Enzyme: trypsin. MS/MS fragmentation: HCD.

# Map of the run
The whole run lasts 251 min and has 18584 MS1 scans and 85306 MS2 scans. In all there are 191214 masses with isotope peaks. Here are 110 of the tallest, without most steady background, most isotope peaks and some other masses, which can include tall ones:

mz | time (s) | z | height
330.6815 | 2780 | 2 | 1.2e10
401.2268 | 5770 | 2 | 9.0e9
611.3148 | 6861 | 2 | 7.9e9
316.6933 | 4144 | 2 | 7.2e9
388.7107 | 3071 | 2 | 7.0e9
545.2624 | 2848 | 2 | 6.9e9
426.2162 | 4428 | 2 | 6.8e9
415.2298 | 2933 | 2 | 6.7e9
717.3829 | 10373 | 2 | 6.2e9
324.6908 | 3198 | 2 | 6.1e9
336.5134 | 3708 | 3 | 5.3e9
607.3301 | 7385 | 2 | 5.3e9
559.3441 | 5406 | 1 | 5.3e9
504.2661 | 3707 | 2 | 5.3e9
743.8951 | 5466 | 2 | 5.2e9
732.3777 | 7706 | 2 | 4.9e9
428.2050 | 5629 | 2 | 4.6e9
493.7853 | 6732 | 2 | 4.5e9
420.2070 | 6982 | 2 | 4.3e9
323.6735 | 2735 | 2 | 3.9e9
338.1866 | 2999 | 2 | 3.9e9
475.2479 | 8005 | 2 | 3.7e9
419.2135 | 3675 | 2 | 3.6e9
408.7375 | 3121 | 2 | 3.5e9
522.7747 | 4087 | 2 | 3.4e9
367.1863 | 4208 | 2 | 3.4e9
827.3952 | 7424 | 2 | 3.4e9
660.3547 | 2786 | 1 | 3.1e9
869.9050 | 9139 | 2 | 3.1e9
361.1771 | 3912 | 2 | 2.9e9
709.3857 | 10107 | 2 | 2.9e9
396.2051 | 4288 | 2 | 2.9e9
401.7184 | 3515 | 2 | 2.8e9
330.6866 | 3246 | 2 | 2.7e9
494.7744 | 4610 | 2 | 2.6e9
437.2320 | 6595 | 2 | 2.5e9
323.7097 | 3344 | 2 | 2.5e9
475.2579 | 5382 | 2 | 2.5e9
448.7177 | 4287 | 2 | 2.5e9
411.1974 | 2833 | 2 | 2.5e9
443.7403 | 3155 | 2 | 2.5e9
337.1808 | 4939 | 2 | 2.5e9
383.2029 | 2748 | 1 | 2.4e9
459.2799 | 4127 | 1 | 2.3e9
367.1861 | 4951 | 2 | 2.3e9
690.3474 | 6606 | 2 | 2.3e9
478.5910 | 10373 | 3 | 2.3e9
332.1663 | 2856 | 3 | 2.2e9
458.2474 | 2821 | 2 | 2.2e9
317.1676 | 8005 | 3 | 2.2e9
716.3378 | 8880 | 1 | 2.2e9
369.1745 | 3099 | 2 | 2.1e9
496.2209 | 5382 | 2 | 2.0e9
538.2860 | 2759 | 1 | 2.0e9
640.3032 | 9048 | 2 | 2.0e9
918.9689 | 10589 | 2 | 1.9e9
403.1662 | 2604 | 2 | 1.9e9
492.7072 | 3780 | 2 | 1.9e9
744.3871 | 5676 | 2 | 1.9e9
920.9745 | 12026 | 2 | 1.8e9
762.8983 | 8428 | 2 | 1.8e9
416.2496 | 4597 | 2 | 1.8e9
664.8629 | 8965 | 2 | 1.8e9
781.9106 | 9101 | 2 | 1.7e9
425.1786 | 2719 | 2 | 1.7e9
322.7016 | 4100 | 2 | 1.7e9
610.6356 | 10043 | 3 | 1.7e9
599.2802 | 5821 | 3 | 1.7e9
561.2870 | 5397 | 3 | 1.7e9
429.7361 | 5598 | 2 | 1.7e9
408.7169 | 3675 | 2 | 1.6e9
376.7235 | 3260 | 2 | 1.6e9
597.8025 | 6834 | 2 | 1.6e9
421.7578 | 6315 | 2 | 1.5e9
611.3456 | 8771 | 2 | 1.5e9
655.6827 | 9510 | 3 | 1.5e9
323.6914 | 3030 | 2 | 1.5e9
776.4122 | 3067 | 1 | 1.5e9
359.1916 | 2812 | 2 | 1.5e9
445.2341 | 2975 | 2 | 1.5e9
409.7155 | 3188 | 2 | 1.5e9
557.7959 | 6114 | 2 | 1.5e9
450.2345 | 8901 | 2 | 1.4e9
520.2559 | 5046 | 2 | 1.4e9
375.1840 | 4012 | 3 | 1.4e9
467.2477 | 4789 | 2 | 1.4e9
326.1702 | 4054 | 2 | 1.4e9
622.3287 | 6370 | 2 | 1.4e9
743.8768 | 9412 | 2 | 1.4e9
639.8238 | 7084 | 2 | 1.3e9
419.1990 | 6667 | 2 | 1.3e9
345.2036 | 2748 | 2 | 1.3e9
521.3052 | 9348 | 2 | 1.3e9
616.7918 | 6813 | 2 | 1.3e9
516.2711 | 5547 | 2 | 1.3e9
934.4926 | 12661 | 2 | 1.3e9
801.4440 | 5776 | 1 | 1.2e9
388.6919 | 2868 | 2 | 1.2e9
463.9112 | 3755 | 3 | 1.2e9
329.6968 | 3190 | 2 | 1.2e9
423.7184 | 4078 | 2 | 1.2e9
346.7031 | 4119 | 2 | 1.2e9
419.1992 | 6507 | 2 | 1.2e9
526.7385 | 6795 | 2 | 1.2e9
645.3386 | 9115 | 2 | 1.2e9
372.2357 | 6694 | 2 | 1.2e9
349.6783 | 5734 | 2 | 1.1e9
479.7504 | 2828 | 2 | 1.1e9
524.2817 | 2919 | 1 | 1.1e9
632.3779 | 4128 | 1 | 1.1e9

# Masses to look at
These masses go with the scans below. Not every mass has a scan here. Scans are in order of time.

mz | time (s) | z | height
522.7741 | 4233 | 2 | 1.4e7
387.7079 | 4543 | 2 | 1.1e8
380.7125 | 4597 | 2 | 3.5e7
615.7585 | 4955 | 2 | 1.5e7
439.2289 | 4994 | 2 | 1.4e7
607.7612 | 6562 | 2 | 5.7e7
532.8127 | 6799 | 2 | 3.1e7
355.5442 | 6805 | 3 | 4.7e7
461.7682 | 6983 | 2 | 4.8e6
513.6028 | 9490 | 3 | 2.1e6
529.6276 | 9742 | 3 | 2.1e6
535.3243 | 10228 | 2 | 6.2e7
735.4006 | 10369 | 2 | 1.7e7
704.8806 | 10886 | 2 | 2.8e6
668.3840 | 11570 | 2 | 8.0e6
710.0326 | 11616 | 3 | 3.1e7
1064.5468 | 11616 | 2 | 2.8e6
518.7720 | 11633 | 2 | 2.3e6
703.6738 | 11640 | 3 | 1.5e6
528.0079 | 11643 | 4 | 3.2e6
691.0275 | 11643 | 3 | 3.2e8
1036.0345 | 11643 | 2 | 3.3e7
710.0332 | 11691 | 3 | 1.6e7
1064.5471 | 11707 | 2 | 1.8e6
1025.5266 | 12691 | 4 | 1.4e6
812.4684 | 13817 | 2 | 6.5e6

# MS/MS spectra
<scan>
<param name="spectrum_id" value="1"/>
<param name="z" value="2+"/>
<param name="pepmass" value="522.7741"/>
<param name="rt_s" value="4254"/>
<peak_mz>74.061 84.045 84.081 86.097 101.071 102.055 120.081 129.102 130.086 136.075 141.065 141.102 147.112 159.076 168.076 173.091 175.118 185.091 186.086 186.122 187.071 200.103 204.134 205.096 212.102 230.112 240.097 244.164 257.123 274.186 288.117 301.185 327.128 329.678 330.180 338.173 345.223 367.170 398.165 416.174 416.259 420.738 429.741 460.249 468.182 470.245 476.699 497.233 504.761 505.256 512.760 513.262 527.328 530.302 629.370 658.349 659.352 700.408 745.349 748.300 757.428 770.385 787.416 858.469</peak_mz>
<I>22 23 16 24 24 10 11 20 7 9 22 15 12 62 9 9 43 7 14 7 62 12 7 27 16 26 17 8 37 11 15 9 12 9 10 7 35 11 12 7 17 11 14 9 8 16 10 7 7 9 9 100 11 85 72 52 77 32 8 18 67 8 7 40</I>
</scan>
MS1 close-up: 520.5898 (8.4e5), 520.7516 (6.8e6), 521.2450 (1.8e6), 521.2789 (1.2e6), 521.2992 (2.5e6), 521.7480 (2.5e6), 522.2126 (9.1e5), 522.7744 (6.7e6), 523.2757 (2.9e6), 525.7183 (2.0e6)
Ranked matches:
  GETGAVNAAVR: near certain, 99%
Ions assigned:
- 74.061: immonium T
- 84.045: immonium E-H2O
- 102.055: immonium E
- 159.076: a2
- 175.118: y1
- 186.086: internal NA
- 187.071: b2
- 212.102: internal TGA-H2O
- 230.112: internal TGA
- 257.123: internal NAA
- 274.186: y2
- 288.117: b3
- 327.128: b4-H2O
- 345.223: y3
- 398.165: b5-H2O
- 416.174: b5
- 416.259: y4
- 420.738: y9-H2O^2
- 429.741: y9^2
- 497.233: b6-H2O
- 530.302: y5
- 629.370: y6
- 700.408: y7
- 757.428: y8
- 858.469: y9

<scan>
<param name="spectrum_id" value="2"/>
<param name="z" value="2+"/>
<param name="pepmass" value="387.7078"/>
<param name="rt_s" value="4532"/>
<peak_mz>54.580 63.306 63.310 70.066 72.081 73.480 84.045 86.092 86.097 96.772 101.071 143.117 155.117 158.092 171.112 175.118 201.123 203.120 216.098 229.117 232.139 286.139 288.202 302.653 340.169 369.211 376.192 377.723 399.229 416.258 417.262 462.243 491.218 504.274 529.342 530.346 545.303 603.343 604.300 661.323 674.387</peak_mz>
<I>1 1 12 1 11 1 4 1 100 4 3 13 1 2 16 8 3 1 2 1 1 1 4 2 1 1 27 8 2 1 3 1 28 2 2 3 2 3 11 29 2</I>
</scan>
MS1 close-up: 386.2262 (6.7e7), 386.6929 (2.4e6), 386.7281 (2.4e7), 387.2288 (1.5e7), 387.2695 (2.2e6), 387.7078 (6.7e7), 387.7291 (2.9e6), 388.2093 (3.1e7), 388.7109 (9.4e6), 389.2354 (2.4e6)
Ranked matches:
  LGLDGSGR: near certain, 99%
Ions assigned:
- 86.097: immonium L/I
- 143.117: a2
- 158.092: y1-NH3
- 171.112: b2
- 175.118: y1
- 201.123: internal LD-CO
- 229.117: internal LD
- 232.139: y2
- 286.139: internal GLD
- 302.653: y6^2
- 376.192: y4
- 491.218: y5
- 604.300: y6
- 661.323: y7

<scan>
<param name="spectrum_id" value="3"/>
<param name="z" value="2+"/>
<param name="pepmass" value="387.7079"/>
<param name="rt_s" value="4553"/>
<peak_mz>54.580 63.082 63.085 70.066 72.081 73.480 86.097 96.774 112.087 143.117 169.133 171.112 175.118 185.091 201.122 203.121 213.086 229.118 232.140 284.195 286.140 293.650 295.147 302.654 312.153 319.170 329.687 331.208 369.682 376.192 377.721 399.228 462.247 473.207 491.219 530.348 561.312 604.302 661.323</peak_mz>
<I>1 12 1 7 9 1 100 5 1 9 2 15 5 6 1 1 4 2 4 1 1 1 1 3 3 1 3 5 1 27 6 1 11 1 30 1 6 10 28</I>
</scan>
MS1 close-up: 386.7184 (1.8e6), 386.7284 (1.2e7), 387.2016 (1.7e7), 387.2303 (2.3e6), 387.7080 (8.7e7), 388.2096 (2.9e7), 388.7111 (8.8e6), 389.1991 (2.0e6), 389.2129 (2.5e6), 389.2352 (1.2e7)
Same precursor as scan 2 and at about the same time. The peaks in common include scan 2's b2, y1, y2, y4, y5, y6, y6^2 and y7.
Ranked matches:
  LGLDGSGR: near certain, 99%
Ions assigned:
- 86.097: immonium L/I
- 112.087: immonium R-NH3
- 143.117: a2
- 171.112: b2
- 175.118: y1
- 201.122: internal LD-CO
- 229.118: internal LD
- 232.140: y2
- 284.195: b3
- 286.140: internal GLD
- 293.650: y6-H2O^2
- 302.654: y6^2
- 319.170: y3
- 376.192: y4
- 473.207: y5-H2O
- 491.219: y5
- 604.302: y6
- 661.323: y7

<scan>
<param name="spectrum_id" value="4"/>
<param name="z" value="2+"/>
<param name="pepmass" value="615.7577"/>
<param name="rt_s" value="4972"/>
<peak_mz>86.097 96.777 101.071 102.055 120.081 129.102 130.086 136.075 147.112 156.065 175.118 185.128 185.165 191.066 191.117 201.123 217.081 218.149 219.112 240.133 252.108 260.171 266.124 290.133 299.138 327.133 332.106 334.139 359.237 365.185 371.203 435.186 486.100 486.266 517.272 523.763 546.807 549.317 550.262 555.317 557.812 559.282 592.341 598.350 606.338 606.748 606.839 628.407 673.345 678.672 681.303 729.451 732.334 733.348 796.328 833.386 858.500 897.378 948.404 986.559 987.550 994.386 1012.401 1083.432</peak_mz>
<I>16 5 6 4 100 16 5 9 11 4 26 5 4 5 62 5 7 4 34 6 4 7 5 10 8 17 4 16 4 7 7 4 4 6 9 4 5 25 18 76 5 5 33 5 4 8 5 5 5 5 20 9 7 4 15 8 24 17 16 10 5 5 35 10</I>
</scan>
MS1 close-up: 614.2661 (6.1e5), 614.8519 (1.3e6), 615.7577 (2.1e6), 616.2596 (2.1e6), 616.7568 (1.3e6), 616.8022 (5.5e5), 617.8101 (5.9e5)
Ranked matches:
  FADTDMGQM[Oxidation]AK: near certain, 99%
Ions assigned:
- 101.071: immonium Q
- 120.081: immonium F
- 129.102: y1-H2O
- 130.086: y1-NH3
- 147.112: y1
- 191.117: a2
- 201.123: y2-NH3
- 217.081: internal DT
- 218.149: y2
- 219.112: b2
- 332.106: internal DTD
- 334.139: b3
- 365.185: y3
- 435.186: b4
- 486.266: y5-CH4SO
- 550.262: y5
- 606.748: precursor-H2O^2
- 681.303: y6
- 732.334: y7-CH4SO
- 796.328: y7
- 897.378: y8
- 948.404: y9-CH4SO
- 994.386: y9-H2O
- 1012.401: y9
- 1083.432: y10

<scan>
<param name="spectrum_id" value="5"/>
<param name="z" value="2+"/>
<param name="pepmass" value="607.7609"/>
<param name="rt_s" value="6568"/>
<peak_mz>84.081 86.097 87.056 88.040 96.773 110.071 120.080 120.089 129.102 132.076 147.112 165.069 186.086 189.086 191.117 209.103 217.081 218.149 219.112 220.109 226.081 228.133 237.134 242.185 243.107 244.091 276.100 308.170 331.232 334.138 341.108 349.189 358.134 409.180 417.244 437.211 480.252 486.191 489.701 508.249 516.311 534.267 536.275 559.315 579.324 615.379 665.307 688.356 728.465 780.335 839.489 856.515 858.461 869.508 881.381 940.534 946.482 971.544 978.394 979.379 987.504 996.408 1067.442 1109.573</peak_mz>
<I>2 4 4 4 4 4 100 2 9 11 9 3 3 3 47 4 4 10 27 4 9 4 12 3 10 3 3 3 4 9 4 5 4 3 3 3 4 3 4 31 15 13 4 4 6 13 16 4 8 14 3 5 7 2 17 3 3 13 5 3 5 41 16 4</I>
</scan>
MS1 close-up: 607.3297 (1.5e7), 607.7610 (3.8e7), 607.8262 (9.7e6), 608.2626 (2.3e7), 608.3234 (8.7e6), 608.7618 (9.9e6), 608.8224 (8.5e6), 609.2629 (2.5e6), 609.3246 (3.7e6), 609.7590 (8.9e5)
Against scan 4, the neutral mass is about 15.99 Da lighter. The peaks in common include that scan's b2, b3, y1 and y2. Shifted by that mass: that scan's y3 to 349.189, y5 to 534.267, y6 to 665.307, y7 to 780.335, y8 to 881.381.
Ranked matches:
  FADTDMGQMAK: near certain, 99%
Ions assigned:
- 84.081: immonium K-NH3
- 88.040: immonium D
- 120.080: immonium F
- 129.102: y1-H2O
- 147.112: y1
- 186.086: internal GQ
- 189.086: internal DT-CO
- 191.117: a2
- 217.081: internal DT
- 218.149: y2
- 219.112: b2
- 334.138: b3
- 349.189: y3
- 489.701: y9-H2O^2
- 534.267: y5
- 665.307: y6
- 780.335: y7
- 881.381: y8
- 978.394: y9-H2O
- 996.408: y9
- 1067.442: y10
Probable co-eluting peptide: NQDQLVGQIAK (2+), giving b2 243.107, y3 331.232, b3 358.134, b4 486.191, y5 516.311, y6 615.379, y7 728.465, y9 971.544

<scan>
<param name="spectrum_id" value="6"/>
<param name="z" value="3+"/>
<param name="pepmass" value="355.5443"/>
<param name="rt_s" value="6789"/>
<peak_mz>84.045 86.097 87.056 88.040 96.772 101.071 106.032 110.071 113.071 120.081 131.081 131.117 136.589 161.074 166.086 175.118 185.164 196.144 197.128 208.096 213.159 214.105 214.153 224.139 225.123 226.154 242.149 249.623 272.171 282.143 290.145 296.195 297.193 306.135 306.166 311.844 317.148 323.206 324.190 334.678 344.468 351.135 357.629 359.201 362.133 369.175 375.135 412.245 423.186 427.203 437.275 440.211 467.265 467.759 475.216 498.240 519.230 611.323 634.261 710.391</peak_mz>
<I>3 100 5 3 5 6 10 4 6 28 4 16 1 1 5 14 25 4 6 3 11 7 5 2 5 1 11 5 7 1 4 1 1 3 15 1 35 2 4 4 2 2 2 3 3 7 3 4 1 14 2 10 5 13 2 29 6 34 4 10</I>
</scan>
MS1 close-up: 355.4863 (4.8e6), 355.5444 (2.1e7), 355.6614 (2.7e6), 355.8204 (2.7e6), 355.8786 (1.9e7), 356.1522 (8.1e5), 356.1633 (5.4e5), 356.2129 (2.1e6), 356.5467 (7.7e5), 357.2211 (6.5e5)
Ranked matches:
  LQLVLAHDR: near certain, 99%
Ions assigned:
- 84.045: immonium Q-NH3
- 86.097: immonium L/I
- 88.040: immonium D
- 101.071: immonium Q
- 110.071: immonium H
- 175.118: y1
- 185.164: internal LV-CO
- 213.159: internal LV
- 214.105: y3^2
- 214.153: a2
- 224.139: b2-H2O
- 225.123: b2-NH3
- 242.149: b2
- 249.623: y4^2
- 290.145: y2
- 306.166: y5^2
- 412.245: y7^2
- 427.203: y3
- 437.275: b4-NH3
- 467.265: y8-H2O^2
- 467.759: y8-NH3^2
- 498.240: y4
- 611.323: y5
- 710.391: y6

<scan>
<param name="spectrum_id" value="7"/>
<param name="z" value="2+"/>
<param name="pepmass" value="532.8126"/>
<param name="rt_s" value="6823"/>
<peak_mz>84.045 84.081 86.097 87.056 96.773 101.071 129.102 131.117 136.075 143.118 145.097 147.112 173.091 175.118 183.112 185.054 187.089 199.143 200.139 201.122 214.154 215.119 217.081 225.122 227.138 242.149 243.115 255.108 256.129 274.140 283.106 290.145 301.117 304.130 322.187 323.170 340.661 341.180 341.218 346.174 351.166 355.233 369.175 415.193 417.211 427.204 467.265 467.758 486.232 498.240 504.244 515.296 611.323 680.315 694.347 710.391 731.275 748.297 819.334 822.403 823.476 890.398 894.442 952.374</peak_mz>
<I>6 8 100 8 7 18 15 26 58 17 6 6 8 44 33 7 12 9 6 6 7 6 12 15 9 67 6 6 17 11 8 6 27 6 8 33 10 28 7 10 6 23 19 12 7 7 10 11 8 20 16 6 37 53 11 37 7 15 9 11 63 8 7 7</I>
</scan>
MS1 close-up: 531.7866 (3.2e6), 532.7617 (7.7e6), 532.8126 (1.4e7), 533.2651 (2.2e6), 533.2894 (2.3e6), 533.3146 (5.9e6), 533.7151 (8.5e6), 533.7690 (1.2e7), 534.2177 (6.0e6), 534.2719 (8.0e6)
Same neutral mass as scan 6, at another charge. Recurring here: that scan's b2, y1, y2, y3, y4, y5 and y6.
Ranked matches:
  LQLVLAHDR: near certain, 99%
Ions assigned:
- 84.045: immonium Q-NH3
- 86.097: immonium L/I
- 101.071: immonium Q
- 175.118: y1
- 214.154: a2
- 225.122: b2-NH3
- 242.149: b2
- 290.145: y2
- 322.187: internal LAH
- 341.218: internal QLV
- 355.233: b3
- 427.204: y3
- 467.265: y8-H2O^2
- 467.758: y8-NH3^2
- 498.240: y4
- 611.323: y5
- 710.391: y6
- 823.476: y7

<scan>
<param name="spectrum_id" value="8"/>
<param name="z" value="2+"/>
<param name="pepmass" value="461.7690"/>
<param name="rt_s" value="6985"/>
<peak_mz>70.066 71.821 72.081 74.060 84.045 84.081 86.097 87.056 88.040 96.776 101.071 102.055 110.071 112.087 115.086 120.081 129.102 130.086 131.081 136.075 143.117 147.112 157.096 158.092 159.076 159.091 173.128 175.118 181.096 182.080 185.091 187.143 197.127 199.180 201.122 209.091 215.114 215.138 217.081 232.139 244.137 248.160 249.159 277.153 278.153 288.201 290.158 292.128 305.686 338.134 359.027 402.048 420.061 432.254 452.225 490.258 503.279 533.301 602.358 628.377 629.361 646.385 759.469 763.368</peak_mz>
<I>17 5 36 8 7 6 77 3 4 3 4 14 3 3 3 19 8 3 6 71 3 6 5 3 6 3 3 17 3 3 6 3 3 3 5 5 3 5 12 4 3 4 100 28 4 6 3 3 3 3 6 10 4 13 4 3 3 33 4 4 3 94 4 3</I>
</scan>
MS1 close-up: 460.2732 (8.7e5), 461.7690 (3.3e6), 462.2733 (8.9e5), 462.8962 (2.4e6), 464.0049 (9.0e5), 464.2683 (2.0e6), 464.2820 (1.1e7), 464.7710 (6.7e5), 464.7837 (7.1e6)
Ranked matches:
  YILTTVGR: near certain, 99%
Ions assigned:
- 72.081: immonium V
- 74.060: immonium T
- 86.097: immonium L/I
- 112.087: immonium R-NH3
- 129.102: internal VG-CO
- 136.075: immonium Y
- 157.096: internal VG
- 158.092: y1-NH3
- 173.128: internal TV-CO
- 175.118: y1
- 187.143: internal LT-CO
- 197.127: internal LT-H2O
- 201.122: internal TV
- 215.114: y2-NH3
- 215.138: internal LT
- 232.139: y2
- 249.159: a2
- 277.153: b2
- 432.254: y4
- 533.301: y5
- 628.377: y6-H2O
- 629.361: y6-NH3
- 646.385: y6
- 759.469: y7

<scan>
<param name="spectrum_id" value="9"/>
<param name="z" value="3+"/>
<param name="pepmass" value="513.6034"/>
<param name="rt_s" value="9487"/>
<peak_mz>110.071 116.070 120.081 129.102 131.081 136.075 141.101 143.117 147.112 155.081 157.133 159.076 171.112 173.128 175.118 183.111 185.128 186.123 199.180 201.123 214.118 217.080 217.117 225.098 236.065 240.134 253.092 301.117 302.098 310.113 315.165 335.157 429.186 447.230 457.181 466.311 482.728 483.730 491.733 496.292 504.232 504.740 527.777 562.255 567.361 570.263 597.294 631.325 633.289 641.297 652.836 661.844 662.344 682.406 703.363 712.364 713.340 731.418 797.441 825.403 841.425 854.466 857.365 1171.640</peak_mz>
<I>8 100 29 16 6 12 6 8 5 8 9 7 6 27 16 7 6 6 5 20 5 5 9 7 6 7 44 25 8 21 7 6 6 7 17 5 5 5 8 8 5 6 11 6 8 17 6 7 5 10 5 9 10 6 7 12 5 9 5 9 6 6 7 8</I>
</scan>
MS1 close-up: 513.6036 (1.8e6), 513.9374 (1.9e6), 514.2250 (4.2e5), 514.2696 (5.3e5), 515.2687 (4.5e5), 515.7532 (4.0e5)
Ranked matches:
  DHGFLATDVRPITP: near certain, 99%
Ions assigned:
- 110.071: immonium H
- 116.070: y1
- 120.081: immonium F
- 157.133: internal LA-CO
- 185.128: internal LA
- 217.080: internal TD
- 217.117: y2
- 225.098: a2
- 253.092: b2
- 310.113: b3
- 429.186: b8^2
- 457.181: b4
- 466.311: internal VRPI
- 570.263: b5
- 641.297: b6
- 652.836: b12-H2O^2
- 661.844: b12^2
- 662.344: b12^2 M+1
- 703.363: b13-H2O^2
- 712.364: b13^2
- 797.441: y7
- 857.365: b8

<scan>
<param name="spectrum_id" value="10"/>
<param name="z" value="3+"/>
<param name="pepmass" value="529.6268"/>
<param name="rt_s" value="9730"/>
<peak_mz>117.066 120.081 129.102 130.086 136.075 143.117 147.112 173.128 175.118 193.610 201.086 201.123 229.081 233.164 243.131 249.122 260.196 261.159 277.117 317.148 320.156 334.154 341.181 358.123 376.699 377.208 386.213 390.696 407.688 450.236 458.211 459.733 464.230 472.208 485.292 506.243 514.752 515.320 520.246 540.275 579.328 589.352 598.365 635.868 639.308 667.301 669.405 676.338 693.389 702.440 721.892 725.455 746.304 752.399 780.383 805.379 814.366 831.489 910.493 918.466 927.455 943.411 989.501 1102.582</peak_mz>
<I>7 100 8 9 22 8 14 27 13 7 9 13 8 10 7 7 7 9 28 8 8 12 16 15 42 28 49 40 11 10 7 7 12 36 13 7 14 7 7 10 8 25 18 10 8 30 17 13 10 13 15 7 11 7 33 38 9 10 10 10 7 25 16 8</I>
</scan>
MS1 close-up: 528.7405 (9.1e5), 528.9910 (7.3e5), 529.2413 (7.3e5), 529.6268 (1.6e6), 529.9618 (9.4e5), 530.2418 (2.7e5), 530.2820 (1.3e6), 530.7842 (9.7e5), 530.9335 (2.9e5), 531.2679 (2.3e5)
Ranked matches:
  RAYGIDEIALVPGGR: near certain, 99%
Ions assigned:
- 136.075: immonium Y
- 175.118: y1
- 193.610: y4^2
- 386.213: y4
- 459.733: b8^2
- 598.365: y6
- 669.405: y7
- 676.338: b6
- 805.379: b7
- 918.466: b8
- 989.501: b9
- 1102.582: b10

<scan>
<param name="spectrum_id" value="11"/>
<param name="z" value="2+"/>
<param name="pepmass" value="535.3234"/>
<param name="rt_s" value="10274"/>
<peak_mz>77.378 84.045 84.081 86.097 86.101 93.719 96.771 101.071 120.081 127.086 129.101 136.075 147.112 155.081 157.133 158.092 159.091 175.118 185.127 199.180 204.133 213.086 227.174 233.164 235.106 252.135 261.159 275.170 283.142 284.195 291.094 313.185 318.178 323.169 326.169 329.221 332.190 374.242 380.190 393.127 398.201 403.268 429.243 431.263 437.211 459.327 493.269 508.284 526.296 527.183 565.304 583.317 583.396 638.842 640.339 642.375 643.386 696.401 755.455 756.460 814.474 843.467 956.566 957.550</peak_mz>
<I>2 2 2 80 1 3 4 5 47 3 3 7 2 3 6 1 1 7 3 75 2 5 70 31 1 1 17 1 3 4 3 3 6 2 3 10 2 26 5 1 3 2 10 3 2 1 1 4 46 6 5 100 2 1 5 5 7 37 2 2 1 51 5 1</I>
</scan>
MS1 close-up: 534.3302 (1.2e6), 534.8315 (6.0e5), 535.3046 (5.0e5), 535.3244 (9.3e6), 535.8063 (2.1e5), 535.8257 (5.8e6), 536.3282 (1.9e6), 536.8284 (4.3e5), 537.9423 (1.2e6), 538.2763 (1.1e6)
Ranked matches:
  LLFLGPPGAGK: near certain, 99%
Ions assigned:
- 84.081: immonium K-NH3
- 86.097: immonium L/I
- 120.081: immonium F
- 127.086: internal GP-CO
- 129.101: y1-H2O
- 147.112: y1
- 155.081: internal GP
- 199.180: a2
- 204.133: y2
- 227.174: b2
- 233.164: internal LF-CO
- 252.135: internal GPP
- 261.159: internal LF
- 275.170: y3
- 318.178: internal FLG
- 323.169: internal PPGA
- 332.190: y4
- 374.242: b3
- 380.190: internal PPGAG
- 429.243: y5
- 431.263: internal LFLG
- 526.296: y6
- 583.317: y7
- 696.401: y8
- 843.467: y9

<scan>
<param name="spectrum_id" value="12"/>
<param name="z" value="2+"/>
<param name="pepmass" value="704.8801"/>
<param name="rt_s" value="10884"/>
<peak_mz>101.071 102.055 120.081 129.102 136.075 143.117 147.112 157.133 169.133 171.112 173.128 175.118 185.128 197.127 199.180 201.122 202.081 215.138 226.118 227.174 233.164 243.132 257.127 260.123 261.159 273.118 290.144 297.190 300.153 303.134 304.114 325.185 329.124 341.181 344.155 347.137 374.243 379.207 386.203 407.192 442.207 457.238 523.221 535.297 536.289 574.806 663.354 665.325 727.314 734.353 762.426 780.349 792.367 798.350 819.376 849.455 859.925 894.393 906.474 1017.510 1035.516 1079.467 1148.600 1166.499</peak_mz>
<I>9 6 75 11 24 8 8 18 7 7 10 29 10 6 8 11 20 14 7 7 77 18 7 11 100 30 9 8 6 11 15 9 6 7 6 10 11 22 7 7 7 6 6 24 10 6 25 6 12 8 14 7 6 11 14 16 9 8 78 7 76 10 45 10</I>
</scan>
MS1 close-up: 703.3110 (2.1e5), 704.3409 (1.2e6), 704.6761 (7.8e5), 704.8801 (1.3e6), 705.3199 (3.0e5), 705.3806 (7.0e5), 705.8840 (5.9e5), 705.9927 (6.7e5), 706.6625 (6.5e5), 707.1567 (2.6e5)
Ranked matches:
  FLIEGSVQGVGFR: near certain, 99%
Ions assigned:
- 101.071: immonium Q
- 102.055: immonium E
- 120.081: immonium F
- 175.118: y1
- 199.180: internal LI-CO
- 215.138: internal IE-CO
- 227.174: internal LI
- 233.164: a2
- 243.132: internal IE
- 261.159: b2
- 300.153: internal IEG
- 374.243: b3
- 379.207: y3
- 535.297: y5
- 574.806: y11^2
- 663.354: y6
- 762.426: y7
- 849.455: y8
- 906.474: y9
- 1017.510: y10-H2O
- 1035.516: y10
- 1148.600: y11

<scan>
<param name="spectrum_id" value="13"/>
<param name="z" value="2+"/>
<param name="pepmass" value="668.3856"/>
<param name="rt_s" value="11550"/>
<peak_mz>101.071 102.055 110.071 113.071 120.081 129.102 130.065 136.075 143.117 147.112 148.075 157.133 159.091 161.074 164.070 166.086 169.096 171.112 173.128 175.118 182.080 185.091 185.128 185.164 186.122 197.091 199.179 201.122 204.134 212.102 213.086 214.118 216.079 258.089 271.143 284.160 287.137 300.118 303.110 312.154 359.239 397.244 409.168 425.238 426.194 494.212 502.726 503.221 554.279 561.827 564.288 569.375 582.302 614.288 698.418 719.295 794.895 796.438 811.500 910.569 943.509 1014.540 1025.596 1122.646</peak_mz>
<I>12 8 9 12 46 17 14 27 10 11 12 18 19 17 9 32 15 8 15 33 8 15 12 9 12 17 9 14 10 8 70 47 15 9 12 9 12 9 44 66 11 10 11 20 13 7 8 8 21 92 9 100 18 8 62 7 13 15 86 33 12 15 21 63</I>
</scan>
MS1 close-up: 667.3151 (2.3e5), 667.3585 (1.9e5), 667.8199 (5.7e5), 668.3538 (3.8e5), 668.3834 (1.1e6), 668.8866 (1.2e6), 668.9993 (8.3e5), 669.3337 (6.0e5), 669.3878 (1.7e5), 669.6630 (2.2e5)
Ranked matches:
  VNPDVLEPLLAR: near certain, 99%
Ions assigned:
- 102.055: immonium E
- 157.133: internal LA-CO
- 175.118: y1
- 185.091: internal PD-CO
- 185.128: internal LA
- 186.122: a2
- 197.091: b2-NH3
- 212.102: internal NP
- 213.086: internal PD
- 214.118: b2
- 312.154: internal PDV
- 359.239: y3
- 397.244: y7-H2O^2
- 409.168: b4-NH3
- 425.238: internal PDVL
- 426.194: b4
- 554.279: internal PDVLE
- 561.827: y10^2
- 569.375: y5
- 698.418: y6
- 811.500: y7
- 910.569: y8
- 1025.596: y9
- 1122.646: y10

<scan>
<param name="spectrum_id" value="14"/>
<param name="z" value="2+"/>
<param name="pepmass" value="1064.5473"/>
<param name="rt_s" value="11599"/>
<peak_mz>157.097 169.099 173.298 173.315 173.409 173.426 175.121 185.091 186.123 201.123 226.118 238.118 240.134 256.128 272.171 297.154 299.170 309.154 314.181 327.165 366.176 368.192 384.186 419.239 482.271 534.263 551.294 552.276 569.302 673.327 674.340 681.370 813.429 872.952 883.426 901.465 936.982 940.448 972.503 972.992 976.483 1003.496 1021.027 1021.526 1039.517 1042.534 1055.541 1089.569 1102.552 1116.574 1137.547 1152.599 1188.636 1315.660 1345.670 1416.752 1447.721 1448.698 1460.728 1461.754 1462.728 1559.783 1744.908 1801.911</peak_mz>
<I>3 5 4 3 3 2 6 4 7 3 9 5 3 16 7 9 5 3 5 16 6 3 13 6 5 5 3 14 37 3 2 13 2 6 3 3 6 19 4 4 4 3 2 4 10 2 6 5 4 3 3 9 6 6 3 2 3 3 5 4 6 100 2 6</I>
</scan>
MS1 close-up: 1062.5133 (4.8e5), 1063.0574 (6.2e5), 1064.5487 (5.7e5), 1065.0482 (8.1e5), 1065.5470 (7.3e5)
Ranked matches:
  SPAAGK[Carbamidomethyl]PFYLVGSDYVFPR: very likely, 90%
Ions assigned:
- 157.097: a2
- 175.121: y1
- 185.091: b2
- 238.118: b3-H2O
- 240.134: internal PAA
- 256.128: b3
- 272.171: y2
- 297.154: internal PAAG
- 299.170: a4
- 309.154: b4-H2O
- 314.181: internal AGK[Carbamidomethyl]
- 327.165: b4
- 366.176: b5-H2O
- 384.186: b5
- 419.239: y3
- 482.271: internal PAAGK[Carbamidomethyl]
- 551.294: b6-H2O
- 552.276: b6-NH3
- 569.302: b6
- 681.370: y5
- 813.429: b8
- 872.952: y14^2
- 883.426: y7
- 901.465: y15^2
- 936.982: y16^2
- 940.448: y8
- 972.503: y17^2
- 976.483: b9
- 1021.027: y18^2
- 1021.526: y18^2 M+1
- 1039.517: y9
- 1055.541: precursor-H2O^2
- 1089.569: b10
- 1152.599: y10
- 1188.636: b11
- 1315.660: y11
- 1447.721: b14
- 1462.728: y12
- 1559.783: y13
- 1744.908: y14
- 1801.911: y15

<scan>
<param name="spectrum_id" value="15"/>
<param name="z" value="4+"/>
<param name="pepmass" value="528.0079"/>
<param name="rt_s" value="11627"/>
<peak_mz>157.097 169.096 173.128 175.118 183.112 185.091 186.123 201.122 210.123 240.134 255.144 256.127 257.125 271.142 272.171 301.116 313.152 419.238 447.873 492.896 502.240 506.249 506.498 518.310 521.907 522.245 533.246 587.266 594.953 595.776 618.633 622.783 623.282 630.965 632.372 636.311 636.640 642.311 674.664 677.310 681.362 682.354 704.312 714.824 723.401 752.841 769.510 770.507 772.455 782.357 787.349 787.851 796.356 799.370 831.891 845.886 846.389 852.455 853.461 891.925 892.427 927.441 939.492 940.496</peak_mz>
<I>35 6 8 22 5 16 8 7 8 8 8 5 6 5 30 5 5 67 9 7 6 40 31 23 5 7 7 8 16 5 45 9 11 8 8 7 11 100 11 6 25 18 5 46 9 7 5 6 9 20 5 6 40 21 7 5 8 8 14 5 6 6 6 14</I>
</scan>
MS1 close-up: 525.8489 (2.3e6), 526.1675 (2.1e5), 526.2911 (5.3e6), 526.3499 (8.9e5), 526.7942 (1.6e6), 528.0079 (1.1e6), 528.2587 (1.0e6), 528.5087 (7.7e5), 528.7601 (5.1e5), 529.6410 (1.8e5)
Relative to scan 14, this peptide measures about 19.08 Da lighter. The peaks in common include that scan's b2, b3, y1, y2, y3 and y5. Shifted by that mass, divided by the ion's charge: scan 14's y15^2 to 891.925, y16^2 to 927.441.
Ranked matches:
  SPAAGKPFYLVGSDYVFPR with a calcium ion in place of two protons (+37.947 Da) (unlocalised): very likely, 90%
Ions assigned:
- 157.097: a2
- 169.096: internal PA
- 175.118: y1
- 185.091: b2
- 186.123: internal GK
- 210.123: y3^2
- 240.134: internal PAA
- 255.144: y2-NH3
- 256.127: b3
- 272.171: y2
- 419.238: y3
- 506.249: y18^4
- 506.498: y18^4 M+1
- 518.310: y4
- 587.266: y10-NH3^2
- 594.953: y15^3
- 595.776: y10^2
- 618.633: y16^3
- 642.311: y17^3
- 674.664: y18^3
- 677.310: y11^2
- 681.362: y5
- 714.824: b14^2
- 787.349: b15-H2O^2
- 787.851: b15-H2O^2 M+1
- 796.356: b15^2
- 799.370: y13^2
- 845.886: b16^2
- 846.389: b16^2 M+1
- 891.925: y15^2
- 892.427: y15^2 M+1
- 927.441: y16^2

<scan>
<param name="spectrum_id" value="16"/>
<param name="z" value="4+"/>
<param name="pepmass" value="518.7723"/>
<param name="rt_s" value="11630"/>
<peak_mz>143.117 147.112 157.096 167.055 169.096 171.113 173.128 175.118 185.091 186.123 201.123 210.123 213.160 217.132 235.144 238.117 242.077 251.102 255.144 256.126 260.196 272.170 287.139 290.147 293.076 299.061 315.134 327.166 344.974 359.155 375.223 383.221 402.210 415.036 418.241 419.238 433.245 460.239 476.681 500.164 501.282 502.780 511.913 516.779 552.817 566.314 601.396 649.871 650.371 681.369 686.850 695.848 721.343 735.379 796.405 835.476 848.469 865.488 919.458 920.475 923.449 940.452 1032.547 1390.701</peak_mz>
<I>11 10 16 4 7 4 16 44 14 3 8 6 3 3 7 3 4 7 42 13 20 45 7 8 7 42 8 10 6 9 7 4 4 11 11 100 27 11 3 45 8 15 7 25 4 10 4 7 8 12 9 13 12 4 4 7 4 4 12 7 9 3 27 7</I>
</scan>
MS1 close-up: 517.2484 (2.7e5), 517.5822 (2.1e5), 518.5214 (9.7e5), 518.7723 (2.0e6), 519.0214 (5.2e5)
Ranked matches:
  SPAAGKPFYLVGSDYVFPR isolated at M+1: near certain, 99%
Ions assigned:
- 157.096: a2
- 169.096: internal PA
- 175.118: y1
- 185.091: b2
- 186.123: internal GK
- 210.123: y3^2
- 213.160: internal LV
- 238.117: b3-H2O
- 255.144: y2-NH3
- 256.126: b3
- 272.170: y2
- 327.166: b4
- 359.155: internal VGSD
- 402.210: y3-NH3
- 419.238: y3
- 433.245: internal YLVG
- 460.239: b9^2
- 501.282: y4-NH3
- 516.779: b10^2
- 566.314: b11^2
- 681.369: y5
- 686.850: b14-H2O^2
- 695.848: b14^2
- 796.405: y6
- 919.458: b9
- 940.452: y8
- 1032.547: b10
- 1390.701: b14

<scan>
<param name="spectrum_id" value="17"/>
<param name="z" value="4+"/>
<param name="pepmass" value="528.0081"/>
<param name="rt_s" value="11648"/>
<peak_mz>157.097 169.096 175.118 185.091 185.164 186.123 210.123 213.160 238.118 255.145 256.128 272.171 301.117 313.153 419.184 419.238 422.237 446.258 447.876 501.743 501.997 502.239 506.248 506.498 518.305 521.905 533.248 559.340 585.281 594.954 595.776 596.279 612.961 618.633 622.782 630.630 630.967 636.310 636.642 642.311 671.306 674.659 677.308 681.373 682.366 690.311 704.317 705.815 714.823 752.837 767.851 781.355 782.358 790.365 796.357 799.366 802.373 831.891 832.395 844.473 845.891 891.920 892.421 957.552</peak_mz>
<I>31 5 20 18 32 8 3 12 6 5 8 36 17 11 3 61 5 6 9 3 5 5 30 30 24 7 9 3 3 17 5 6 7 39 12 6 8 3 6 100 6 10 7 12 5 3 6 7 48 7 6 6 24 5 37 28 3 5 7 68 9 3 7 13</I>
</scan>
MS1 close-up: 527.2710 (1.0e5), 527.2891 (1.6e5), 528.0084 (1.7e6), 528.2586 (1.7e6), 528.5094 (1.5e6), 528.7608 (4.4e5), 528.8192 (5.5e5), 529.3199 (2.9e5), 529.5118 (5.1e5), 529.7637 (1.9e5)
The same precursor as scan 15 and at about the same time. The peaks in common include that scan's y11^2, y13^2, y15^2, y15^3, y16^3, y17^3, y18^3 and y18^4.
Ranked matches:
  SPAAGKPFYLVGSDYVFPR with a calcium ion in place of two protons (+37.947 Da); the site is not settled: very likely, 90%
Ions assigned:
- 157.097: a2
- 169.096: internal PA
- 175.118: y1
- 185.091: b2
- 185.164: internal LV-CO
- 186.123: internal GK
- 210.123: y3^2
- 213.160: internal LV
- 238.118: b3-H2O
- 255.145: y2-NH3
- 256.128: b3
- 272.171: y2
- 419.238: y3
- 506.248: y18^4
- 506.498: y18^4 M+1
- 518.305: y4
- 594.954: y15^3
- 595.776: y10^2
- 596.279: y10^2 M+1
- 618.633: y16^3
- 642.311: y17^3
- 674.659: y18^3
- 677.308: y11^2
- 681.373: y5
- 705.815: b14-H2O^2
- 714.823: b14^2
- 790.365: y13-H2O^2
- 796.357: b15^2
- 799.366: y13^2
- 845.891: b16^2
- 891.920: y15^2
- 892.421: y15^2 M+1

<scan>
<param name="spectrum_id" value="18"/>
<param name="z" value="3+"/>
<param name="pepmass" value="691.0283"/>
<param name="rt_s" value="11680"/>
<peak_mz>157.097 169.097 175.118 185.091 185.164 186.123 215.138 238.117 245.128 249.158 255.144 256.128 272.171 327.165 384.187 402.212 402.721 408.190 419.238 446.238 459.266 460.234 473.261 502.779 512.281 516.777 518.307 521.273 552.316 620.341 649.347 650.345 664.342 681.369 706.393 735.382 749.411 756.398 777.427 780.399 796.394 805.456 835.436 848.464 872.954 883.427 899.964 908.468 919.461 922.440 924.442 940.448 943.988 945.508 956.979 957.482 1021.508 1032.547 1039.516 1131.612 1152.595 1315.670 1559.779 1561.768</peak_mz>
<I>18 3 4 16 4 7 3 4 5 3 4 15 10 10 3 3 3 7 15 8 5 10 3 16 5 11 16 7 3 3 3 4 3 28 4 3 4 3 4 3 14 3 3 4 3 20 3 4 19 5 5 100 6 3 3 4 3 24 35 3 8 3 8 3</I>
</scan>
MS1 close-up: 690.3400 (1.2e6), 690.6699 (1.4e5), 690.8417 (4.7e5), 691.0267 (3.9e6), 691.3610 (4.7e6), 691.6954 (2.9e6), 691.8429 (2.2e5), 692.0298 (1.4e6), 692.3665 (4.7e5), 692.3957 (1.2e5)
Relative to scan 14, this peptide measures about 57.02 Da lighter. Recurring here: that scan's y3, y5, y7, y8, y9, y10, y11 and y13. Shifted by that mass: scan 14's b6 to 512.281, b8 to 756.398, b9 to 919.461, b10 to 1032.547, b11 to 1131.612.
Ranked matches:
  SPAAGKPFYLVGSDYVFPR: near certain, 99%
Ions assigned:
- 157.097: a2
- 169.097: internal PA
- 175.118: y1
- 185.091: b2
- 186.123: internal GK
- 238.117: b3-H2O
- 245.128: internal PF
- 255.144: y2-NH3
- 256.128: b3
- 272.171: y2
- 327.165: b4
- 384.187: b5
- 402.212: y3-NH3
- 408.190: internal PFY
- 419.238: y3
- 460.234: b9^2
- 512.281: b6
- 516.777: b10^2
- 518.307: y4
- 521.273: internal PFYL
- 620.341: internal PFYLV
- 664.342: y5-NH3
- 681.369: y5
- 756.398: b8
- 780.399: y13^2
- 796.394: y6
- 835.436: y14-H2O^2
- 872.954: y15^2
- 883.427: y7
- 899.964: y16-NH3^2
- 908.468: y16^2
- 919.461: b9
- 922.440: y8-H2O
- 940.448: y8
- 943.988: y17^2
- 1021.508: y9-H2O
- 1032.547: b10
- 1039.516: y9
- 1131.612: b11
- 1152.595: y10
- 1315.670: y11
- 1559.779: y13

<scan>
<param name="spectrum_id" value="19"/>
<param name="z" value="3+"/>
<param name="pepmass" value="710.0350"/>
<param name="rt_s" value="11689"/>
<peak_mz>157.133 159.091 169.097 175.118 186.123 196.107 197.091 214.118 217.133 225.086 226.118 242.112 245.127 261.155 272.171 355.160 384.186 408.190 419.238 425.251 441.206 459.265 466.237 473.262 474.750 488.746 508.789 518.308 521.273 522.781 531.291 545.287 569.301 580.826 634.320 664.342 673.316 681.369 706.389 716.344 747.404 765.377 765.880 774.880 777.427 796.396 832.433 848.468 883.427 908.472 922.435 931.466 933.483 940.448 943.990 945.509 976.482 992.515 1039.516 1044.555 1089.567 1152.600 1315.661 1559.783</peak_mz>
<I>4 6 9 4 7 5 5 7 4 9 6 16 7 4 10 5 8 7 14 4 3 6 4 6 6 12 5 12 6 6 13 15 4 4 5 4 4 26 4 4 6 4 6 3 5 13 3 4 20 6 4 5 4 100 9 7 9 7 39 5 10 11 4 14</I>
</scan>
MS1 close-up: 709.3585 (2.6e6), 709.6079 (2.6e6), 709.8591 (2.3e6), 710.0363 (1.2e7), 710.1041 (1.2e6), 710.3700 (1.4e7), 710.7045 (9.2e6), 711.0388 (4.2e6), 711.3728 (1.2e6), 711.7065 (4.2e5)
The same neutral mass as scan 14, at another charge. A modification may sit on another residue here, which would move the fragments between the two sites. Shared peaks include that scan's y3, y5, y7, y8, y9, y10, y11 and y13.
Ranked matches:
  [Carbamidomethyl]-SPAAGKPFYLVGSDYVFPR: very likely, 85%
Ions assigned:
- 169.097: internal PA
- 175.118: y1
- 186.123: internal GK
- 214.118: a2
- 217.133: internal PF-CO
- 242.112: b2
- 245.127: internal PF
- 272.171: y2
- 384.186: b4
- 408.190: internal PFY
- 419.238: y3
- 425.251: internal PAAGK
- 441.206: b5
- 488.746: b9^2
- 518.308: y4
- 521.273: internal PFYL
- 545.287: b10^2
- 569.301: b6
- 664.342: y5-NH3
- 681.369: y5
- 796.396: y6
- 883.427: y7
- 908.472: y16^2
- 922.435: y8-H2O
- 940.448: y8
- 943.990: y17^2
- 976.482: b9
- 992.515: y18^2
- 1039.516: y9
- 1089.567: b10
- 1152.600: y10
- 1315.661: y11
- 1559.783: y13

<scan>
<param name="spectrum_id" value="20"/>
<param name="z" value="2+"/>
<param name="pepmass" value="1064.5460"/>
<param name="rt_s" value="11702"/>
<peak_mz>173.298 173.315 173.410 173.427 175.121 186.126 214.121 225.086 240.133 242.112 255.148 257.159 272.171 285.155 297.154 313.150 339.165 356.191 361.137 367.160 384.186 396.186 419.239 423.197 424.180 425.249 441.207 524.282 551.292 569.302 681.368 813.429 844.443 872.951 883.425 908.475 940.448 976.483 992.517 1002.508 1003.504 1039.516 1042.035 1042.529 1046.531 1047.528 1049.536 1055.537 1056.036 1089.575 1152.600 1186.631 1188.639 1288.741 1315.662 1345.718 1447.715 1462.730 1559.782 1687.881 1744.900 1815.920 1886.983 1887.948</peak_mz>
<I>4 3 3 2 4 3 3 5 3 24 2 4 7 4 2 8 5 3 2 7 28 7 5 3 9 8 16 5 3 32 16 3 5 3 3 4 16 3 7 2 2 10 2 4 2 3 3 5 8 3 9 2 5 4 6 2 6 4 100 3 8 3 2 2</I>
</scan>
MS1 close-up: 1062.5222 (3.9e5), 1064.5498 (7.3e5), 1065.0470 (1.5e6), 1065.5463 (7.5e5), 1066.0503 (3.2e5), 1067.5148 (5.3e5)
The same precursor as scan 14, but 2 min later. A modification may sit on another residue here, which would move the fragments between the two sites. The peaks in common include scan 14's y5, y7, y8, y9, y10, y11, y12 and y13.
Ranked matches:
  [Carbamidomethyl]-SPAAGKPFYLVGSDYVFPR: likely, 65%
Ions assigned:
- 175.121: y1
- 240.133: internal PAA
- 242.112: b2
- 257.159: internal AGK
- 272.171: y2
- 285.155: a3
- 297.154: internal PAAG
- 313.150: b3
- 356.191: a4
- 384.186: b4
- 419.239: y3
- 423.197: b5-H2O
- 425.249: internal PAAGK
- 441.207: b5
- 551.292: b6-H2O
- 569.302: b6
- 681.368: y5
- 813.429: b8
- 844.443: y14^2
- 872.951: y15^2
- 883.425: y7
- 908.475: y16^2
- 940.448: y8
- 976.483: b9
- 992.517: y18^2
- 1039.516: y9
- 1055.537: precursor-H2O^2
- 1056.036: precursor-NH3^2
- 1089.575: b10
- 1152.600: y10
- 1188.639: b11
- 1315.662: y11
- 1447.715: b14
- 1462.730: y12
- 1559.782: y13
- 1687.881: y14
- 1744.900: y15
- 1815.920: y16
- 1886.983: y17

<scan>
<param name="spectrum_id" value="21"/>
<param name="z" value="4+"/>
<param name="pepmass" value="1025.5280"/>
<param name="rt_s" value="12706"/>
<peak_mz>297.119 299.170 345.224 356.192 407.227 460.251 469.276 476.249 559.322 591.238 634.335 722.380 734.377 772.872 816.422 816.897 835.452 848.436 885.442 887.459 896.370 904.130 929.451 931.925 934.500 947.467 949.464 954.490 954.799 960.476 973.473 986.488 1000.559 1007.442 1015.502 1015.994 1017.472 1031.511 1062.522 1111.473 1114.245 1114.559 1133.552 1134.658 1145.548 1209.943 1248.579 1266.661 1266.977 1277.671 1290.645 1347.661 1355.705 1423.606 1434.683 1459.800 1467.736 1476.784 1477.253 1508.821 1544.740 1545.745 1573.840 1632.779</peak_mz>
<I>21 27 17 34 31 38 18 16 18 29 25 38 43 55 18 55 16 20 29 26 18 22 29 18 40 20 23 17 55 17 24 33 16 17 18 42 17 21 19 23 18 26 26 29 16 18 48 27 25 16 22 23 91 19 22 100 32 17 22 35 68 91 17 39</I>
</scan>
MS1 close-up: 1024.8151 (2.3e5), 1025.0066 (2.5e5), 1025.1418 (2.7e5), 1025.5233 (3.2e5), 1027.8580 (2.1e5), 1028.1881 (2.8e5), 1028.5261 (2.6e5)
Ranked matches:
  NLAGLTDATSAELEPGTTHPVIHLLPEQQDVVDLGGTMR isolated at M+3: very likely, 90%
Ions assigned:
- 299.170: b3
- 356.192: b4
- 469.276: b5
- 634.335: y6
- 772.872: y14^2
- 848.436: y8
- 904.130: y25^3
- 931.925: b19-NH3^2
- 954.490: y17^2
- 1015.502: b11
- 1062.522: y10
- 1114.245: y31^3
- 1209.943: y34^3
- 1266.661: y36^3
- 1355.705: y25^2
- 1467.736: y27-H2O^2
- 1476.784: y27^2
- 1544.740: y14
- 1545.745: y14 M+1

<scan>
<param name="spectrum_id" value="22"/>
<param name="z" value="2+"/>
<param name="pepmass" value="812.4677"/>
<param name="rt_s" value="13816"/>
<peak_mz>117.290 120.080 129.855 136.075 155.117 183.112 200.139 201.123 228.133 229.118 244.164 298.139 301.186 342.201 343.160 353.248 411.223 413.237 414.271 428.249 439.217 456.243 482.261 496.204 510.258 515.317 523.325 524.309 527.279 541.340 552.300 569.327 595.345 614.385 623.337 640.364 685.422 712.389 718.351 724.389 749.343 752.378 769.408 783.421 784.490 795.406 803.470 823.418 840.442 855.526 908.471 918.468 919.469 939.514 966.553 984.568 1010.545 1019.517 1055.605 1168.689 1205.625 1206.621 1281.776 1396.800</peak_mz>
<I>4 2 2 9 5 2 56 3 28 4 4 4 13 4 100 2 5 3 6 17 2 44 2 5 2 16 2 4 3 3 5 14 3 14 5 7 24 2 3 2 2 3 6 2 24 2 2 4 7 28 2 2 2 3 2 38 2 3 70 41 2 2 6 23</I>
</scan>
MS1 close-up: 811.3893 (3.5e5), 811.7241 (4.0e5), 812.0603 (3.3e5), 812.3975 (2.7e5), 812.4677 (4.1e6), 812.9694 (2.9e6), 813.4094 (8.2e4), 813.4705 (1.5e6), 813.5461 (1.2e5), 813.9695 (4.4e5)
Ranked matches:
  [Carbamidomethyl]-GIDILAEAVAVTLGPK: toss-up, 40%
Ions assigned:
- 183.112: internal VT-H2O
- 200.139: a2
- 201.123: internal VT
- 228.133: b2
- 229.118: internal ID
- 244.164: y2
- 301.186: y3
- 342.201: internal IDI
- 343.160: b3
- 413.237: internal DILA
- 414.271: y4
- 428.249: a4
- 456.243: b4
- 515.317: y5
- 569.327: b5
- 614.385: y6
- 640.364: b6
- 685.422: y7
- 769.408: b7
- 784.490: y8
- 840.442: b8
- 855.526: y9
- 939.514: b9
- 966.553: y10-H2O
- 984.568: y10
- 1010.545: b10
- 1055.605: y11
- 1168.689: y12
- 1281.776: y13
- 1396.800: y14

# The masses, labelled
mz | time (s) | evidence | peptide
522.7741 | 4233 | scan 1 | GETGAVNAAVR
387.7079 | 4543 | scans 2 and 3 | LGLDGSGR
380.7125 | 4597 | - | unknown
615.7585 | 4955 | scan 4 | FADTDMGQM[Oxidation]AK
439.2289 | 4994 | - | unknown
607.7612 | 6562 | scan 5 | FADTDMGQMAK
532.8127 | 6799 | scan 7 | LQLVLAHDR
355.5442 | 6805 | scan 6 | LQLVLAHDR
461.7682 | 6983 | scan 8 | YILTTVGR
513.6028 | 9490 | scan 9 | DHGFLATDVRPITP
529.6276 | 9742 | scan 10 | RAYGIDEIALVPGGR
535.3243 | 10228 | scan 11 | LLFLGPPGAGK
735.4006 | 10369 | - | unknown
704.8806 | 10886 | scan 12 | FLIEGSVQGVGFR
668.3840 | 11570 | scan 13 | VNPDVLEPLLAR
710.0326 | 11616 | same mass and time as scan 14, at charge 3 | SPAAGK[Carbamidomethyl]PFYLVGSDYVFPR
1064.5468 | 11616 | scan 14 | SPAAGK[Carbamidomethyl]PFYLVGSDYVFPR
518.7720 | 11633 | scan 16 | SPAAGKPFYLVGSDYVFPR isolated at M+1
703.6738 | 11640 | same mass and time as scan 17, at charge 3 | SPAAGKPFYLVGSDYVFPR, carrying a calcium ion in place of two protons (+37.947 Da) at an undetermined site
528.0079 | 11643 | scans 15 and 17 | SPAAGKPFYLVGSDYVFPR with a calcium ion in place of two protons (+37.947 Da); the site is not settled
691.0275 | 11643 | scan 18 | SPAAGKPFYLVGSDYVFPR
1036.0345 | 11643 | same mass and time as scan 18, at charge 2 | SPAAGKPFYLVGSDYVFPR
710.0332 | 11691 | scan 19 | [Carbamidomethyl]-SPAAGKPFYLVGSDYVFPR
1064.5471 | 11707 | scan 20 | [Carbamidomethyl]-SPAAGKPFYLVGSDYVFPR (uncertain)
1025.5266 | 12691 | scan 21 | NLAGLTDATSAELEPGTTHPVIHLLPEQQDVVDLGGTMR isolated at M+3
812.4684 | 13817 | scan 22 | [Carbamidomethyl]-GIDILAEAVAVTLGPK (only a guess)